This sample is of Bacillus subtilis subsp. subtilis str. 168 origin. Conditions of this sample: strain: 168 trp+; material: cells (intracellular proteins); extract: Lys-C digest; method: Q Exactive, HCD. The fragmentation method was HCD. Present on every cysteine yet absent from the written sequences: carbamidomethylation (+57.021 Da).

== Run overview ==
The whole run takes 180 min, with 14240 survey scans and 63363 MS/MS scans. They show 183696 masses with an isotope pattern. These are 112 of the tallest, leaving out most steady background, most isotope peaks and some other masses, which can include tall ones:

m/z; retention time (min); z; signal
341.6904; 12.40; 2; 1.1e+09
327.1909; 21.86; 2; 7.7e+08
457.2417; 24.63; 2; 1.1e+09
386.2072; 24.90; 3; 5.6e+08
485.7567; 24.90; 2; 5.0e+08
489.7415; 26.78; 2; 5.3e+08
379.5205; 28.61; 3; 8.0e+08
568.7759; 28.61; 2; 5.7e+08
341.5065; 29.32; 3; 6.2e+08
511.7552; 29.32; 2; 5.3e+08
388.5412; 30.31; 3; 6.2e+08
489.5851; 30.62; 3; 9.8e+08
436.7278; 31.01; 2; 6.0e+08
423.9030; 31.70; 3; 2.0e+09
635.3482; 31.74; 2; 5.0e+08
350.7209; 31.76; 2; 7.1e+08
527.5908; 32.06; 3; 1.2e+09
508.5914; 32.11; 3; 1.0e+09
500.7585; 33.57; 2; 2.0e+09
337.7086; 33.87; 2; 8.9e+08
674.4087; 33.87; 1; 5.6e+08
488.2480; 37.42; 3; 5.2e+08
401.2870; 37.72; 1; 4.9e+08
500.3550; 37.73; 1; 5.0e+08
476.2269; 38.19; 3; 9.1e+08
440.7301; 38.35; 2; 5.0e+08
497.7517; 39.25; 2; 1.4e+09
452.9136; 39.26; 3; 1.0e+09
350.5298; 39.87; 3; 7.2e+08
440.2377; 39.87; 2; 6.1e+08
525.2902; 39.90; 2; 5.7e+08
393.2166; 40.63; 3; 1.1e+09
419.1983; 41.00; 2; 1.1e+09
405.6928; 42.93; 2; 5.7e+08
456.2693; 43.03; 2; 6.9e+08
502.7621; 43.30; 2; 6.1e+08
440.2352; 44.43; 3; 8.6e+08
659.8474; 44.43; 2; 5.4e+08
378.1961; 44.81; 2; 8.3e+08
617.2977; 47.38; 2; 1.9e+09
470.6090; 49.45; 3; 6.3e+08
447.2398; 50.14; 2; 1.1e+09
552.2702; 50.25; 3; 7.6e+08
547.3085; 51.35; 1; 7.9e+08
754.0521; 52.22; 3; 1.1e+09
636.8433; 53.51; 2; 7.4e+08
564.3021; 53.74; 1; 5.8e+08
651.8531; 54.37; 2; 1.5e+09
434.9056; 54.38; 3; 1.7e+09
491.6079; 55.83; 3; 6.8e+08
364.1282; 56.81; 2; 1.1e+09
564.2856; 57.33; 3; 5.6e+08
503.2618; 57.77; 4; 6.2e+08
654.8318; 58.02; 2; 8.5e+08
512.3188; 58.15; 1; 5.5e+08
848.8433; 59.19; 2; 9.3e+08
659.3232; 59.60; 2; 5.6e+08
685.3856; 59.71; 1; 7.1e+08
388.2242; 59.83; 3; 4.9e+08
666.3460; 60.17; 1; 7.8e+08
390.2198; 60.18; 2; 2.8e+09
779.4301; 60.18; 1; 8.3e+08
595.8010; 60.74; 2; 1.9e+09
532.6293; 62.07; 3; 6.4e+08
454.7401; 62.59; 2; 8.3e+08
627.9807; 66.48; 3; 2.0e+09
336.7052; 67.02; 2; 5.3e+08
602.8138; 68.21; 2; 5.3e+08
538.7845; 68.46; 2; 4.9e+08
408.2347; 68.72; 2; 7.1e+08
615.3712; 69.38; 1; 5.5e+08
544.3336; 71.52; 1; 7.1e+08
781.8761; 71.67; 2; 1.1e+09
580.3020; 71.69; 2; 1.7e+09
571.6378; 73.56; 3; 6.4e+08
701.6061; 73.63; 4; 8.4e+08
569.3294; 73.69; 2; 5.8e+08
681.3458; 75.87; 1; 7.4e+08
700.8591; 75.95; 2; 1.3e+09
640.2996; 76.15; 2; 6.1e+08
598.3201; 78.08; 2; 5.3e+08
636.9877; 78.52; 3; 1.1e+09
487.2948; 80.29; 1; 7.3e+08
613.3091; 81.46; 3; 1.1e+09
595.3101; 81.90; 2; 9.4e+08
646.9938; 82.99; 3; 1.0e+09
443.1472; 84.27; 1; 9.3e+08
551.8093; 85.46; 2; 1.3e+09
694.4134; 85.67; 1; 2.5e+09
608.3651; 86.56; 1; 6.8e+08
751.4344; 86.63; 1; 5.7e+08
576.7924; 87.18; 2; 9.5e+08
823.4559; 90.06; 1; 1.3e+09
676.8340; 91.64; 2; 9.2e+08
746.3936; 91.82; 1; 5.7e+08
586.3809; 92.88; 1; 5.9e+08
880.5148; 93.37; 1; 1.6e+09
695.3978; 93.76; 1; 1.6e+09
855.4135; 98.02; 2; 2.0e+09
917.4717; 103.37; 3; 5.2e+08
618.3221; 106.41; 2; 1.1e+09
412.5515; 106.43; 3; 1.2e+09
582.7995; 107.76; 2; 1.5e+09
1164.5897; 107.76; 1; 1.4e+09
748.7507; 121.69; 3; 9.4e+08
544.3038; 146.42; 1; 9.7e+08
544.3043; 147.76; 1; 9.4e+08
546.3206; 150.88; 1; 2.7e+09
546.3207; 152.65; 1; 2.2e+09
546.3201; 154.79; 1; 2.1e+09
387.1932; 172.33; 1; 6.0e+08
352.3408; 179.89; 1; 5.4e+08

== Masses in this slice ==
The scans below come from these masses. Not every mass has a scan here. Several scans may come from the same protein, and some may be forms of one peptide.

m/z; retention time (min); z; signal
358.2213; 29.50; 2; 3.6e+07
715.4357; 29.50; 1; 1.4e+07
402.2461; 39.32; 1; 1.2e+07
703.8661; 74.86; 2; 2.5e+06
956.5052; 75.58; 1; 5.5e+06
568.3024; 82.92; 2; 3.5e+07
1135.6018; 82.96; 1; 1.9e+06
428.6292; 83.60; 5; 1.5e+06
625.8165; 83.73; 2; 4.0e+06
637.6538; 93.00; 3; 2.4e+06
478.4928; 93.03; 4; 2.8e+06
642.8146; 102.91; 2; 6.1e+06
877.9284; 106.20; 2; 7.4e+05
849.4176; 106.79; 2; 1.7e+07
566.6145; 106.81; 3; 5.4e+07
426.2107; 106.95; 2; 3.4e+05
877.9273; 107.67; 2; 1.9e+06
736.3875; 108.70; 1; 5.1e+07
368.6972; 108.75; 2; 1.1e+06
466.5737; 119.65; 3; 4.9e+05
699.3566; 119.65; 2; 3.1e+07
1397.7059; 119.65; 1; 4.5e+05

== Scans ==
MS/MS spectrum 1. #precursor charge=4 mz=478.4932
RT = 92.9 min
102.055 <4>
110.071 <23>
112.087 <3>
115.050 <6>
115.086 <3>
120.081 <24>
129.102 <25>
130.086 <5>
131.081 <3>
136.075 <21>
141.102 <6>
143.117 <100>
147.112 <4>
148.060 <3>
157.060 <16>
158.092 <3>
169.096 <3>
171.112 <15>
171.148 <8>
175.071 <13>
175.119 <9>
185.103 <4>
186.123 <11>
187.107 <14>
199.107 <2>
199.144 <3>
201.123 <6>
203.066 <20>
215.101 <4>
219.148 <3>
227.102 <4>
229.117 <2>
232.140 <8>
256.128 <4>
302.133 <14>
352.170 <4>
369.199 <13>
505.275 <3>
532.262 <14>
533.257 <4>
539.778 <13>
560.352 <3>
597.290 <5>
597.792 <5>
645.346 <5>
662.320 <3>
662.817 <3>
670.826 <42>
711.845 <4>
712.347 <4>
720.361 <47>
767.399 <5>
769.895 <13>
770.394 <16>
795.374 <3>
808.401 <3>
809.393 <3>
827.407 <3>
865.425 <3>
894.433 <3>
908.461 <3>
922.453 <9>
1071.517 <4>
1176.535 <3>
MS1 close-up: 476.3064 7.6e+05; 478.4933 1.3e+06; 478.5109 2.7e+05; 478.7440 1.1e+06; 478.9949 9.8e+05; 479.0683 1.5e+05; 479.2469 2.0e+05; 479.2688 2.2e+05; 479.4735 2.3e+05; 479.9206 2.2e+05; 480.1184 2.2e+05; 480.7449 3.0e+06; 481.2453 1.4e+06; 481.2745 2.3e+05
Shortlist:
#1 GISDVVFDRGGYLYHGR, high
Protein: Large ribosomal subunit protein uL18 (rplR, P46899)
Assigned peaks: a2 143.117, y12²⁺ 720.361, y11²⁺ 670.826, imm(F) 120.081, imm(H) 110.071, imm(Y) 136.075, internal-SD 203.066, y13²⁺ isotope 770.394, b2 171.112, y4 532.262, internal-DV-CO 187.107, internal-SDV 302.133, y3 369.199, y9²⁺ 539.778, internal-SD-CO 175.071, y13²⁺ 769.895, y1 175.119, y8 922.453, internal-VV-CO 171.148, y2 232.140, internal-IS 201.123, internal-GG 115.050, y5 645.346, y10²⁺ isotope 597.792, y10²⁺ 597.290, y12-NH3²⁺ isotope 712.347, y12-NH3²⁺ 711.845, internal-DV 215.101, y3-NH3 352.170, y3²⁺ 185.103, imm(R-NH3) 112.087, y14²⁺ 827.407, y6 808.401, y1-NH3 158.092, y11-NH3²⁺ isotope 662.817, internal-VV 199.144, y11-NH3²⁺ 662.320, y7 865.425

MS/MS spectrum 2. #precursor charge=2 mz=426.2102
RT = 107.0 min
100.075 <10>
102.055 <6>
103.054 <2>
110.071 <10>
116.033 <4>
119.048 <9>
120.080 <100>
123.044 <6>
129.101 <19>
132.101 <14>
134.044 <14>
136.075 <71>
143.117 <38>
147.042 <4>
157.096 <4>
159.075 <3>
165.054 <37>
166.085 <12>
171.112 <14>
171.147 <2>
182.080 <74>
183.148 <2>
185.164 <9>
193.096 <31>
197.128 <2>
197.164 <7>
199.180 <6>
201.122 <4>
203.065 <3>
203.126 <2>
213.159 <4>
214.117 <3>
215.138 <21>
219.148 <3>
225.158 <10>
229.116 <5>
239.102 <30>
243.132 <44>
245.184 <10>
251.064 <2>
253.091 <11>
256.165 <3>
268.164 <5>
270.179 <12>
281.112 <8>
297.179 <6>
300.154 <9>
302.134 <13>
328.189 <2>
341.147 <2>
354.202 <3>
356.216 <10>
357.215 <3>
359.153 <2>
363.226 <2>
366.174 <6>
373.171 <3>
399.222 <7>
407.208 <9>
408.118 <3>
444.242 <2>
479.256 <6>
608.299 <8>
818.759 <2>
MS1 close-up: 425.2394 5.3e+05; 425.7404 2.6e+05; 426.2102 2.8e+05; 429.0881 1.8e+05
Shortlist:
#1 GISDVVFD, low
Protein: Large ribosomal subunit protein uL18 (rplR, P46899), if the peptide is right
Assigned peaks: imm(F) 120.080, a2 143.117, y1 134.044, b2 171.112, internal-SDV 302.134, y2 281.112, y1-H2O 116.033, b4 373.171

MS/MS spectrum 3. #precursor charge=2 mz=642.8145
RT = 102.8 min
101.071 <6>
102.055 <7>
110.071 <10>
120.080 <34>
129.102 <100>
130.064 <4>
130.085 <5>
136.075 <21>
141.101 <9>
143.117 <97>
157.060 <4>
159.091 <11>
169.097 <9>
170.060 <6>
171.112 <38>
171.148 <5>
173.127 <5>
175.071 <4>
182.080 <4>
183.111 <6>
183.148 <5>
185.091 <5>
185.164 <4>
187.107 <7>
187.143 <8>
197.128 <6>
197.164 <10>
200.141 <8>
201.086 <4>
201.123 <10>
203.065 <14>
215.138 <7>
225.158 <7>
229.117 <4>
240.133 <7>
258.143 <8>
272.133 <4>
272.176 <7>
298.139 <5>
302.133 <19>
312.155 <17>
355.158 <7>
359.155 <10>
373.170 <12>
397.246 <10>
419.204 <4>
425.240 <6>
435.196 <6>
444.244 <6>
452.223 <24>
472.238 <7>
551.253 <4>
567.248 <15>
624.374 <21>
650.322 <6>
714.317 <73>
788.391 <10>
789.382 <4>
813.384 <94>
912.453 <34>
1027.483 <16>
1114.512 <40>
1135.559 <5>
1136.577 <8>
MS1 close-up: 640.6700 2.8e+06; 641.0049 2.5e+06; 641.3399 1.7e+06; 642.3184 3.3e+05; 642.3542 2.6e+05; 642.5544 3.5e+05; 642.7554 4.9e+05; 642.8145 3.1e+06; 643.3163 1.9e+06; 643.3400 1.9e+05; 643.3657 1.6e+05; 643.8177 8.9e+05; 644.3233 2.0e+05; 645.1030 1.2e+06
Shortlist:
#1 GISDVVFDRGGY, high
Protein: Large ribosomal subunit protein uL18 (rplR, P46899)
Assigned peaks: a2 143.117, y7 813.384, y6 714.317, y10 1114.512, b2 171.112, y8 912.453, imm(F) 120.080, y4 452.223, imm(Y) 136.075, internal-SDV 302.133, y9 1027.483, y5 567.248, internal-SD 203.065, b4 373.170, internal-IS 201.123, b3 258.143, b4-H2O 355.158, b3-H2O 240.133, b5 472.238, internal-IS-H2O 183.111, a5 444.244, y4-NH3 435.196, internal-IS-CO 173.127, internal-FDR 419.204, y1 182.080, internal-SD-CO 175.071, internal-DR 272.133

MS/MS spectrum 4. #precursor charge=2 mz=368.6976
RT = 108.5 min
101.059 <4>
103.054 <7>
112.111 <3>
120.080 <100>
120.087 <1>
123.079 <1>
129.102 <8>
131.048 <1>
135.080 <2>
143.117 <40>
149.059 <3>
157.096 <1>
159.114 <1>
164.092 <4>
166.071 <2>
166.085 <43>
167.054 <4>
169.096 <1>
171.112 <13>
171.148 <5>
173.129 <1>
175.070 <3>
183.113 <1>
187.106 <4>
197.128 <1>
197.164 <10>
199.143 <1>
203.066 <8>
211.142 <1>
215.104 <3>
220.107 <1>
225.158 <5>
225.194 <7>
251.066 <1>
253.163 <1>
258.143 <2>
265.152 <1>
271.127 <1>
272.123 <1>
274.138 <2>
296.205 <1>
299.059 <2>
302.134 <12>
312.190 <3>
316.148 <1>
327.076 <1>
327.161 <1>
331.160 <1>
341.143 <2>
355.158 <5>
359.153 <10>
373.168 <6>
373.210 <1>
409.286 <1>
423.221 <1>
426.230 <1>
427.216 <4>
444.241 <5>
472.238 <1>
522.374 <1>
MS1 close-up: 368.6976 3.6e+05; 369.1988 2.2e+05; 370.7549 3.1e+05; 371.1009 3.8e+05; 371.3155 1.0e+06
Against scan 3, the neutral mass is about 548.23 Da lighter. Recurring here: that scan's b2, b3, b4 and b5. Moved by the same mass: scan 3's y6 to 166.085 (y1 here), y7 to 265.152 (y2 here).
Shortlist:
#1 GISDVVF, fairly high
Protein: Large ribosomal subunit protein uL18 (rplR, P46899)
Assigned peaks: imm(F) 120.080, y1 166.085, a2 143.117, b2 171.112, internal-SDV 302.134, internal-SD 203.066, b4 373.168, a5 444.241, internal-VV-CO 171.148, b4-H2O 355.158, internal-SD-CO 175.070, b3 258.143, y2 265.152, internal-ISD 316.148, b5 472.238, internal-VV 199.143

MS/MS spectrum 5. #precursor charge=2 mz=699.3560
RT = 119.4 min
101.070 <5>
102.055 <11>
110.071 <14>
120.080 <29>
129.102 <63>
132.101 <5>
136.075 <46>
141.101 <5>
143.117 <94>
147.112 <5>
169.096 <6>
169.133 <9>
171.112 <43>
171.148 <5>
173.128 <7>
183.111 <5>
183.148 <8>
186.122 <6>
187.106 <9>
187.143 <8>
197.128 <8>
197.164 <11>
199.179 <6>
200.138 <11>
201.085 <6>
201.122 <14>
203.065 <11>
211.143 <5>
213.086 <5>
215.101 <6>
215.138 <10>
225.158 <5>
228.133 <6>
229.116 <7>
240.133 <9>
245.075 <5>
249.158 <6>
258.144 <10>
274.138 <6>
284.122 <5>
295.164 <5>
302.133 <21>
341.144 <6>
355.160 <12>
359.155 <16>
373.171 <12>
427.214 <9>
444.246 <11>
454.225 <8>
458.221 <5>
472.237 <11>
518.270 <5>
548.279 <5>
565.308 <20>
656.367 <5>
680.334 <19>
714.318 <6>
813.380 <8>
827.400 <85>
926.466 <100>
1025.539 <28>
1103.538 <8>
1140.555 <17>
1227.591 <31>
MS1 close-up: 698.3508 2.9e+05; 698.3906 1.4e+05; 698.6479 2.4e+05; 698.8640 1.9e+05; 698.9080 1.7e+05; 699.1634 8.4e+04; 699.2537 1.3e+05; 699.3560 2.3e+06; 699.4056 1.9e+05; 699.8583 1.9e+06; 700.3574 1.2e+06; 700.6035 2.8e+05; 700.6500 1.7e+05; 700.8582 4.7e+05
Relative to scan 3, the neutral mass is about 113.08 Da heavier. Recurring here: that scan's b2, b3, b4 and b5. Moved by the same mass: scan 3's y1 to 295.164 (y2 here), y4 to 565.308 (y5 here), y5 to 680.334 (y6 here), y6 to 827.400 (y7 here), y7 to 926.466 (y8 here).
Shortlist:
#1 GISDVVFDRGGYL, high
Protein: Large ribosomal subunit protein uL18 (rplR, P46899)
Assigned peaks: y8 926.466, a2 143.117, y7 827.400, imm(Y) 136.075, b2 171.112, y11 1227.591, imm(F) 120.080, y9 1025.539, internal-SDV 302.133, y5 565.308, y6 680.334, y10 1140.555, internal-IS 201.122, b4-H2O 355.160, b4 373.171, internal-SD 203.065, a5 444.246, b5 472.237, b3 258.144, b3-H2O 240.133, internal-DV-CO 187.106, b11 1103.538, b5-H2O 454.225, internal-IS-CO 173.128, internal-DV 215.101, y1 132.101, internal-VFDR 518.270, internal-SDV-H2O 284.122, internal-IS-H2O 183.111, y2 295.164, y5-NH3 548.279

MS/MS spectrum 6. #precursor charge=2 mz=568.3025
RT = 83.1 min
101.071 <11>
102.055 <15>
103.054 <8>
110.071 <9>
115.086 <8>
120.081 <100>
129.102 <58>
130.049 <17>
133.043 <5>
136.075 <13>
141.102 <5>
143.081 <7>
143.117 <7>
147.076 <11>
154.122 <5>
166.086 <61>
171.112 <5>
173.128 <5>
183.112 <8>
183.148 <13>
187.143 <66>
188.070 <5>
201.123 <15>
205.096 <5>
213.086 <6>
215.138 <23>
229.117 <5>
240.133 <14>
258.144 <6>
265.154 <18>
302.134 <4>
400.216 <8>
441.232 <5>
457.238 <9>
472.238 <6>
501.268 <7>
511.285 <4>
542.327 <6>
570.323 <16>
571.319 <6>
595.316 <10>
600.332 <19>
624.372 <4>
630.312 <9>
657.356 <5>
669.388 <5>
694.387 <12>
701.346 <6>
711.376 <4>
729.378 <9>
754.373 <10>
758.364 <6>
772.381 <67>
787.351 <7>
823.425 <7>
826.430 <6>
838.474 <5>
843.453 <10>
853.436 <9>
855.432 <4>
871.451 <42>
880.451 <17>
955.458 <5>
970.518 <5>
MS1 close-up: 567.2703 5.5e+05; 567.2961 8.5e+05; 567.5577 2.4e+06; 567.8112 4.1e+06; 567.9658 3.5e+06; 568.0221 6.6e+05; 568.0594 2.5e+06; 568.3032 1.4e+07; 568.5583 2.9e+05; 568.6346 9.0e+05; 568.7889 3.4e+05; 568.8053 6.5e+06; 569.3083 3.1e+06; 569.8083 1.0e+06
Relative to scan 4, this peptide measures about 399.21 Da heavier. Recurring here: that scan's y1 and y2. Moved by the same mass: that scan's b2 to 570.323 (b6 here), b3 to 657.356 (b7 here), b4 to 772.381 (b8 here), b5 to 871.451 (b9 here).
Shortlist:
#1 AAEKGISDVVF, high
Protein: Large ribosomal subunit protein uL18 (rplR, P46899)
Assigned peaks: imm(F) 120.081, b8 772.381, y1 166.086, b9 871.451, y2 265.154, b6 570.323, imm(E) 102.055, internal-IS 201.123, internal-EK-H2O 240.133, a9 843.453, b8-H2O 754.373, b9-H2O 853.436, b5 457.238, a2 115.086, internal-IS-H2O 183.112, b4 400.216, b2 143.081, internal-GI-CO 143.117, internal-EK 258.144, a6 542.327, internal-IS-CO 173.128, b10 970.518, b7 657.356, internal-GI 171.112, internal-SDV 302.134

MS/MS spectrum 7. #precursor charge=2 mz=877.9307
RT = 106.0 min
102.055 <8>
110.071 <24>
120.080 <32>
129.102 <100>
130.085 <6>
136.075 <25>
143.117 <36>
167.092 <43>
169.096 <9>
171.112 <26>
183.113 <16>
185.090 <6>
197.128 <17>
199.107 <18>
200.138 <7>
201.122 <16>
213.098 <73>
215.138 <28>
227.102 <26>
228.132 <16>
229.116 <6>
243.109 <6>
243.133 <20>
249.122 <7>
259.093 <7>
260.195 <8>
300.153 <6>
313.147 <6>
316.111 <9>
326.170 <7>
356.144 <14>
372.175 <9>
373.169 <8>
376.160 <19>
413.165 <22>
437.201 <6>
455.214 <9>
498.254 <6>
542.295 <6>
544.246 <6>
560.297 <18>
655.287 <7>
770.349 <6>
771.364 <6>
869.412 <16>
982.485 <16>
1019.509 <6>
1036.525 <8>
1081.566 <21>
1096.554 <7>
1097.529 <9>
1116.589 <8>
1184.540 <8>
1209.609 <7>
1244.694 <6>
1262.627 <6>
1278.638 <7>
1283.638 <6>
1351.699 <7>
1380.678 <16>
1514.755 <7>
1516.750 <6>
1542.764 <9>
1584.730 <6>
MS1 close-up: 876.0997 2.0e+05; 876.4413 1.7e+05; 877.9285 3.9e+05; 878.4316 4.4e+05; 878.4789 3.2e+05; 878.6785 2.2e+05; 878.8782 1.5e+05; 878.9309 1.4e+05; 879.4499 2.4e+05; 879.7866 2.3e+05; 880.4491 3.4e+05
Compared with scan 1, the neutral mass is about 156.10 Da lighter. Recurring here: scan 1's b2. Moved by the same mass: that scan's y3 to 213.098 (y2 here), y4 to 376.160 (y3 here).
Shortlist:
#1 GISDVVFDRGGYLYHG, medium
Protein: Large ribosomal subunit protein uL18 (rplR, P46899), if the peptide is right
Assigned peaks: y2 213.098, a2 143.117, imm(F) 120.080, b2 171.112, imm(Y) 136.075, imm(H) 110.071, y3 376.160, prec-NH3²⁺ 869.412, b14 1542.764, b4 373.169, y10 1184.540, a14 1514.755, y14 1584.730

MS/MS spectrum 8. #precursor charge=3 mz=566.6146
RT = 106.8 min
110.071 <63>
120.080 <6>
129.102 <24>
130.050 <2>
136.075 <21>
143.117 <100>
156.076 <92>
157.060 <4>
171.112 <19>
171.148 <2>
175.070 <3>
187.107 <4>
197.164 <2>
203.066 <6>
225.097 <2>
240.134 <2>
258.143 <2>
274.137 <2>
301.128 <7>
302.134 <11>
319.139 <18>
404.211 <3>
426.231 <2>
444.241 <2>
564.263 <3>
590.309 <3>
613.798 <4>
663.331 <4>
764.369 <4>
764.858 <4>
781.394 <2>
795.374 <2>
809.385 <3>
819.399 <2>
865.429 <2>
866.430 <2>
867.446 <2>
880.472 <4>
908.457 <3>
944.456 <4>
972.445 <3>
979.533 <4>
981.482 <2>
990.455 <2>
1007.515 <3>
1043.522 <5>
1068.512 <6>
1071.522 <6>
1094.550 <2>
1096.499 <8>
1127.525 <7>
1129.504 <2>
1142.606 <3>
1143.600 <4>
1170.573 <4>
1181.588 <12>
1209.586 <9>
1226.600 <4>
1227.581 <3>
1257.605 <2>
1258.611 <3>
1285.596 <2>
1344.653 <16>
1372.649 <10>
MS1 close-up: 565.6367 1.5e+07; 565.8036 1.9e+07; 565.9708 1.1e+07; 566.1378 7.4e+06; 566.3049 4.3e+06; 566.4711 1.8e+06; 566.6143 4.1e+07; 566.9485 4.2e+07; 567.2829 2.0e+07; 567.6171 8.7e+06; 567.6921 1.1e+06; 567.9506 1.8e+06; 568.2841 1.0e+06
Against scan 1, the neutral mass is about 213.12 Da lighter. The peaks in common include scan 1's b2. Moved by the same mass, divided by the ion's charge: that scan's y3 to 156.076 (y1 here), y4 to 319.139 (y2 here), y11²⁺ to 564.263 (y9²⁺ here), y12²⁺ to 613.798 (y10²⁺ here), y13²⁺ to 663.331 (y11²⁺ here).
Shortlist:
#1 GISDVVFDRGGYLYH, high
Protein: Large ribosomal subunit protein uL18 (rplR, P46899)
Assigned peaks: a2 143.117, y1 156.076, imm(H) 110.071, imm(Y) 136.075, b2 171.112, y2 319.139, internal-SDV 302.134, y9 1127.525, y2-H2O 301.128, internal-SD 203.066, imm(F) 120.080, y10 1226.600, y11²⁺ 663.331, y13²⁺ 764.369, y10²⁺ 613.798, internal-SD-CO 175.070, y9²⁺ 564.263, b3 258.143, y7 865.429, b3-H2O 240.134

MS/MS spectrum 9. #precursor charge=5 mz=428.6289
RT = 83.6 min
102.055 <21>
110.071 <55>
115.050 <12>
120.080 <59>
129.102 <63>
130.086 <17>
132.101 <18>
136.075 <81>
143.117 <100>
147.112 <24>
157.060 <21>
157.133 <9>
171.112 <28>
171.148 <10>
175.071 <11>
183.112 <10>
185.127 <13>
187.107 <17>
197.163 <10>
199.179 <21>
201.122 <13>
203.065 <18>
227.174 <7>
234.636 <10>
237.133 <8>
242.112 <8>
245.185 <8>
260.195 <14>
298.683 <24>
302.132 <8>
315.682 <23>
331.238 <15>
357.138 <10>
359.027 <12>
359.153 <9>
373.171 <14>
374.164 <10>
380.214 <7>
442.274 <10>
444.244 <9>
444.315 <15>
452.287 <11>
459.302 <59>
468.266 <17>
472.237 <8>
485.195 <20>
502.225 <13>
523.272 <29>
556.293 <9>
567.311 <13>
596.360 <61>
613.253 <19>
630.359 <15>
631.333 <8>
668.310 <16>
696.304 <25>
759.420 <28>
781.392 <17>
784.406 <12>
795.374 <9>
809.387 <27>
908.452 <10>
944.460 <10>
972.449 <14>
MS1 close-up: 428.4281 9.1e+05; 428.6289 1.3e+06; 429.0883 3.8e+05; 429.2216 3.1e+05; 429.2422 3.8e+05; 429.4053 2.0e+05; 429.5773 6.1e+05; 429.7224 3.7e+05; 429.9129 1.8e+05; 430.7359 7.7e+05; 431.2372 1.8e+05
Shortlist:
#1 GISDVVFDRGGYLYHGRVK isolated at M+1, fairly high
Protein: Large ribosomal subunit protein uL18 (rplR, P46899)
Assigned peaks: a2 143.117, imm(Y) 136.075, y1-H2O 129.102, y5 596.360, imm(F) 120.080, y4 459.302, imm(H) 110.071, y13³⁺ 523.272, b2 171.112, y6 759.420, y1 147.112, y5²⁺ 298.683, internal-SD 203.065, y1-NH3 130.086, b4 373.171, internal-IS 201.122, y13²⁺ 784.406, internal-GG 115.050, internal-SD-CO 175.071, internal-IS-H2O 183.112, y4-NH3 442.274, y14³⁺ 556.293, a5 444.244, b5 472.237, internal-SDV 302.132, y6²⁺ 380.214

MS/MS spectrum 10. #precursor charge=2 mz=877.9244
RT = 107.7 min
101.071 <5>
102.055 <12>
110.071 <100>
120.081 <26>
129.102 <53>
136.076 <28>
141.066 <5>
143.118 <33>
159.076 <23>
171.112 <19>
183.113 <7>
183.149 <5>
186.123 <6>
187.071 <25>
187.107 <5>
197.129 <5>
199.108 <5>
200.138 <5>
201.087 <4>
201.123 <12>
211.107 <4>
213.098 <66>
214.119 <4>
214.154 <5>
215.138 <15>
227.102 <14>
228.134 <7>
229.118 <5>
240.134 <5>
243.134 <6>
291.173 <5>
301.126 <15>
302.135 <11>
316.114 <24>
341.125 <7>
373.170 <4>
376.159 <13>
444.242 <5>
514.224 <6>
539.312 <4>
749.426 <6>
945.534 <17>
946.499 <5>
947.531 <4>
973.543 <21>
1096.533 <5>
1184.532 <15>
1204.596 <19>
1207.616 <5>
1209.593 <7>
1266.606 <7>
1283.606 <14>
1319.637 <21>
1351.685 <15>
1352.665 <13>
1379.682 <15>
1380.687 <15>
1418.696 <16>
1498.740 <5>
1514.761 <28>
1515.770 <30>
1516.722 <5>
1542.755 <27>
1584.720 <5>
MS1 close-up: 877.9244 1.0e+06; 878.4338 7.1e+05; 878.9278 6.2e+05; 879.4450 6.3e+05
Relative to scan 8, the neutral mass is about 57.01 Da heavier. Shared peaks include scan 8's b2. Shifted by that mass: scan 8's y2 to 376.159 (y3 here), y9 to 1184.532 (y10 here), y10 to 1283.606 (y11 here).
Shortlist:
#1 GISDVVFDRGGYLYHG, medium
Protein: Large ribosomal subunit protein uL18 (rplR, P46899), if the peptide is right
Assigned peaks: imm(H) 110.071, y2 213.098, a2 143.118, a14 isotope 1515.770, a14 1514.761, imm(Y) 136.076, b14 1542.755, imm(F) 120.081, b2 171.112, internal-YH 301.126, b13 isotope 1380.687, a13 1351.685, b13 1379.682, y10 1184.532, y11 1283.606, y3 376.159, internal-IS 201.123, internal-SDV 302.135, internal-IS-H2O 183.113, b12 1266.606, b3-H2O 240.134, y14 1584.720, b4 373.170

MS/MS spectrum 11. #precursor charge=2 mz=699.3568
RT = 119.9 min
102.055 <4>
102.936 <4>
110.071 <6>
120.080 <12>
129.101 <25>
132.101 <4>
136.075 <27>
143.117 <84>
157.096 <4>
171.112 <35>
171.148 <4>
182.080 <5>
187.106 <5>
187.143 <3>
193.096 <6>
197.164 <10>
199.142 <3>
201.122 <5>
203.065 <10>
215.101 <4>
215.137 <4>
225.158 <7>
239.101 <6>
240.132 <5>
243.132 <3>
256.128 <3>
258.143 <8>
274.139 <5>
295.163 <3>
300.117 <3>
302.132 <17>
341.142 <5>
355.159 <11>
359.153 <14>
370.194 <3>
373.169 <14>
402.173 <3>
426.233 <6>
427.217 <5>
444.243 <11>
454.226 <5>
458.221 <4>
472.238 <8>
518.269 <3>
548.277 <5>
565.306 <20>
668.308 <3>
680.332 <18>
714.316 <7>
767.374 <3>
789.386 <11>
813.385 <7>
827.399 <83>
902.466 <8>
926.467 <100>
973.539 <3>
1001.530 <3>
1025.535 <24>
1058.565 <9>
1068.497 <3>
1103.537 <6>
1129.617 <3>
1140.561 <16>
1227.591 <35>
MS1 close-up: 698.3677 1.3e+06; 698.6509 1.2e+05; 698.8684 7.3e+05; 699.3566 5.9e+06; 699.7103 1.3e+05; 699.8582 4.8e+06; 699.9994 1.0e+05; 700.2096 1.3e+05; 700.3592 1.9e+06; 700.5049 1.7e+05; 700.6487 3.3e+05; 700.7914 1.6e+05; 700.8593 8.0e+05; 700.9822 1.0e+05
The same precursor as scan 5. Recurring here: scan 5's y2, y5, y6, y7, y8, y9, y10 and y11.
Shortlist:
#1 GISDVVFDRGGYL, high
Protein: Large ribosomal subunit protein uL18 (rplR, P46899)
Assigned peaks: y8 926.467, a2 143.117, y7 827.399, y11 1227.591, b2 171.112, imm(Y) 136.075, y9 1025.535, y5 565.306, y6 680.332, internal-SDV 302.132, y10 1140.561, b4 373.169, imm(F) 120.080, a5 444.243, b4-H2O 355.159, internal-SD 203.065, b5 472.238, b3 258.143, b11 1103.537, internal-DV-CO 187.106, b5-H2O 454.226, internal-IS 201.122, b3-H2O 240.132, y5-NH3 548.277, internal-DV 215.101, internal-VV-CO 171.148, y1 132.101, internal-VV 199.142, internal-VFDR 518.269, y2 295.163

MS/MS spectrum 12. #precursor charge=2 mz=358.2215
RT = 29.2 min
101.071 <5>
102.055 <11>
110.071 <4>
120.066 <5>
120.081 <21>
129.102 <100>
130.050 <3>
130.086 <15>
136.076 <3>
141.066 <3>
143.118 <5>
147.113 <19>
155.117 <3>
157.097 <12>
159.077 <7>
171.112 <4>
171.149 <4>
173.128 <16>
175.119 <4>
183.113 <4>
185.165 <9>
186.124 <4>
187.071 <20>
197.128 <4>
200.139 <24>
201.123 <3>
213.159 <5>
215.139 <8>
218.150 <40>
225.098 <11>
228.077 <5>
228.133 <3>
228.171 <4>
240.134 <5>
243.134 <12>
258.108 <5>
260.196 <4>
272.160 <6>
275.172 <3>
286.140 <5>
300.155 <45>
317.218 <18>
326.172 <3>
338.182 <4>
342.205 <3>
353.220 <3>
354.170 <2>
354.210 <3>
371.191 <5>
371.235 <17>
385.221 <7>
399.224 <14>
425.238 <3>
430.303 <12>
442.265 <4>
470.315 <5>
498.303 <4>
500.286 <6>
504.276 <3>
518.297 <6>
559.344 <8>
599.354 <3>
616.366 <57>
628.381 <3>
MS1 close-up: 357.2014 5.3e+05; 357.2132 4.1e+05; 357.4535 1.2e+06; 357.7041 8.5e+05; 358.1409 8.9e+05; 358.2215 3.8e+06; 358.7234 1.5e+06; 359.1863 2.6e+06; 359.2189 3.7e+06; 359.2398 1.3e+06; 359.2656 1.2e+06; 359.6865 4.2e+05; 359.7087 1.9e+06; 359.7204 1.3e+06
Shortlist:
#1 VGELVAK, high
Protein: Large ribosomal subunit protein uL18 (rplR, P46899)
Assigned peaks: a2 129.102, y6 616.366, internal-GEL 300.155, y2 218.150, y2-H2O 200.139, internal-GE 187.071, y1 147.113, y3 317.218, y1-NH3 130.086, b4 399.224, y4 430.303, b2 157.097, internal-EL 243.134, imm(E) 102.055, internal-LV-CO 185.165, internal-EL-CO 215.139, y5 559.344, internal-GE-CO 159.077, internal-VA-CO 143.118, b3 286.140, internal-LV 213.159, internal-VA 171.112, y2-NH3 201.123

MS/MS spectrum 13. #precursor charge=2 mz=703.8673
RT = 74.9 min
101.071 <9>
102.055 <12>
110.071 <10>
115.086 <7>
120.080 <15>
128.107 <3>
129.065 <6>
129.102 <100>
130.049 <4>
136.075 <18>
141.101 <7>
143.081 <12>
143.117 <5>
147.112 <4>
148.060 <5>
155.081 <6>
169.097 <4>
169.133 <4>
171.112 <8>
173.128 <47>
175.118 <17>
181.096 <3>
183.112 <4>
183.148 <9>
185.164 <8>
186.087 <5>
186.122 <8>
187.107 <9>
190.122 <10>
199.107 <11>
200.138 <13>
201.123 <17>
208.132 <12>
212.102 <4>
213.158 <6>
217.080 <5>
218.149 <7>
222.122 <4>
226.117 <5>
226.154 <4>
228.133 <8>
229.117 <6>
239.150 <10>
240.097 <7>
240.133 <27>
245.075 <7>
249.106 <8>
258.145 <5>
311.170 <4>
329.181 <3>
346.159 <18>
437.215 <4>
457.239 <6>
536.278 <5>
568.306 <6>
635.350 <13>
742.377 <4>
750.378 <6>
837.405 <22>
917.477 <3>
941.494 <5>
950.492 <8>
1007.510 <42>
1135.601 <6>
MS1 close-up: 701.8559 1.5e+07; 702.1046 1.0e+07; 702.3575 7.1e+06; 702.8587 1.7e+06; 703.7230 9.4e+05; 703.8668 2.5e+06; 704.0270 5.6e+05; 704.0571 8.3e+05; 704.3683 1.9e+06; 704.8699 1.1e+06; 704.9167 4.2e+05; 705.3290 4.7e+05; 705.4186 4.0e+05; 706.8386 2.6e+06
Relative to scan 6, the neutral mass is about 271.13 Da heavier. Shared peaks include scan 6's b2 and b5. Shifted by that mass: that scan's y1 to 437.215 (y3 here), y2 to 536.278 (y4 here).
Shortlist:
#1 AAEKGISDVVFDR, high
Protein: Large ribosomal subunit protein uL18 (rplR, P46899)
Assigned peaks: y9 1007.510, internal-GIS-H2O 240.133, y7 837.405, y1 175.118, imm(F) 120.080, y5 635.350, b2 143.081, imm(E) 102.055, y8 950.492, a2 115.086, y10²⁺ 568.306, b5 457.239, y10 1135.601, y6 750.378, internal-GIS 258.145, y4 536.278, y3 437.215, b7²⁺ 329.181

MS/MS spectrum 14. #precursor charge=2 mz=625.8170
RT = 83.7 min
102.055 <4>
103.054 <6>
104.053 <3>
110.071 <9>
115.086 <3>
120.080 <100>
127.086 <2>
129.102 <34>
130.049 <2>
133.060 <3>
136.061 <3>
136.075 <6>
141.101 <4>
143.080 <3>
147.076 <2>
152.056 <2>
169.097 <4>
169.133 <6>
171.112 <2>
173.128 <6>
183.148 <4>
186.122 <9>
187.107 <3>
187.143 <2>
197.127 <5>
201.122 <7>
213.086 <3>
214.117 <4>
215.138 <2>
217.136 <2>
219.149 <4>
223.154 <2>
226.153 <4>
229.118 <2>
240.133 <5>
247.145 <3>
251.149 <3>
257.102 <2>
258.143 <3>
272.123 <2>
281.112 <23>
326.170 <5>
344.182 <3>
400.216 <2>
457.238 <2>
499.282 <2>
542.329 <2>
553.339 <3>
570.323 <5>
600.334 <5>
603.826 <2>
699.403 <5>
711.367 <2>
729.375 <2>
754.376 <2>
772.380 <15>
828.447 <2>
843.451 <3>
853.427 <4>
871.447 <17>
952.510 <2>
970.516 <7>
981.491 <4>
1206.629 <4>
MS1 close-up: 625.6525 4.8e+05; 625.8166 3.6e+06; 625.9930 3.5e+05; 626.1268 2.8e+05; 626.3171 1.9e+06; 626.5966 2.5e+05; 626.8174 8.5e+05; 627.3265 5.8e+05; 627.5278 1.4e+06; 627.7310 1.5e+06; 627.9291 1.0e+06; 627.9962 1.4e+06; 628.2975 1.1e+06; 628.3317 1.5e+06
Relative to scan 6, the neutral mass is about 115.03 Da heavier. Shared peaks include that scan's b2, b4, b5, b6, b8, b9 and b10. Moved by the same mass: scan 6's y1 to 281.112 (y2 here).
Shortlist:
#1 AAEKGISDVVFD, high
Protein: Large ribosomal subunit protein uL18 (rplR, P46899)
Assigned peaks: imm(F) 120.080, y2 281.112, b9 871.447, b8 772.380, internal-KG 186.122, b10 970.516, internal-IS 201.122, internal-IS-CO 173.128, b6 570.323, internal-EK-H2O 240.133, imm(E) 102.055, internal-EK 258.143, b2 143.080, a9 843.451, a2 115.086, a6 542.329, b5 457.238, b10-H2O 952.510, b4 400.216, internal-GI 171.112, b3 272.123

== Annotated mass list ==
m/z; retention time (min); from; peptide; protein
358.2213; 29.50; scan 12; VGELVAK; rplR
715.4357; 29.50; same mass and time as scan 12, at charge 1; VGELVAK; rplR
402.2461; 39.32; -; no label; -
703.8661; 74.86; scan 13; AAEKGISDVVFDR; rplR
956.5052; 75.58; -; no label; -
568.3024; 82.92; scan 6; AAEKGISDVVF; rplR
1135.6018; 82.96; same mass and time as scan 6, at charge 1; AAEKGISDVVF; rplR
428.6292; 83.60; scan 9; GISDVVFDRGGYLYHGRVK isolated at M+1; rplR
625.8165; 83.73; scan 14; AAEKGISDVVFD; rplR
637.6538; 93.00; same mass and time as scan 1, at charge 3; GISDVVFDRGGYLYHGR; rplR
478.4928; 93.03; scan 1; GISDVVFDRGGYLYHGR; rplR
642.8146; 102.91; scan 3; GISDVVFDRGGY; rplR
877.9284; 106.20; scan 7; GISDVVFDRGGYLYHG (uncertain); rplR, if the peptide is right
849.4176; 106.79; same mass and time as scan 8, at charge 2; GISDVVFDRGGYLYH; rplR
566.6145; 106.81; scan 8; GISDVVFDRGGYLYH; rplR
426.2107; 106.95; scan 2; GISDVVFD (only a guess); rplR, if the peptide is right
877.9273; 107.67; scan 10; GISDVVFDRGGYLYHG (uncertain); rplR, if the peptide is right
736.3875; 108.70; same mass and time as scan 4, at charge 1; GISDVVF; rplR
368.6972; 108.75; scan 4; GISDVVF; rplR
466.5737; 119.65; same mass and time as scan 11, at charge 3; GISDVVFDRGGYL; rplR
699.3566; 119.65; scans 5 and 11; GISDVVFDRGGYL; rplR
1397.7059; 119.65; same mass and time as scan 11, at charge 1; GISDVVFDRGGYL; rplR

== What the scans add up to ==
- Scans 1, 3, 4, 5, 6, 8, 9, 11, 12, 13 and 14: 10 peptides of Large ribosomal subunit protein uL18 (rplR, P46899). These scans cover residues 77-83 and 85-107 of its 120 residues. Scans 2, 7 and 10 may belong here too.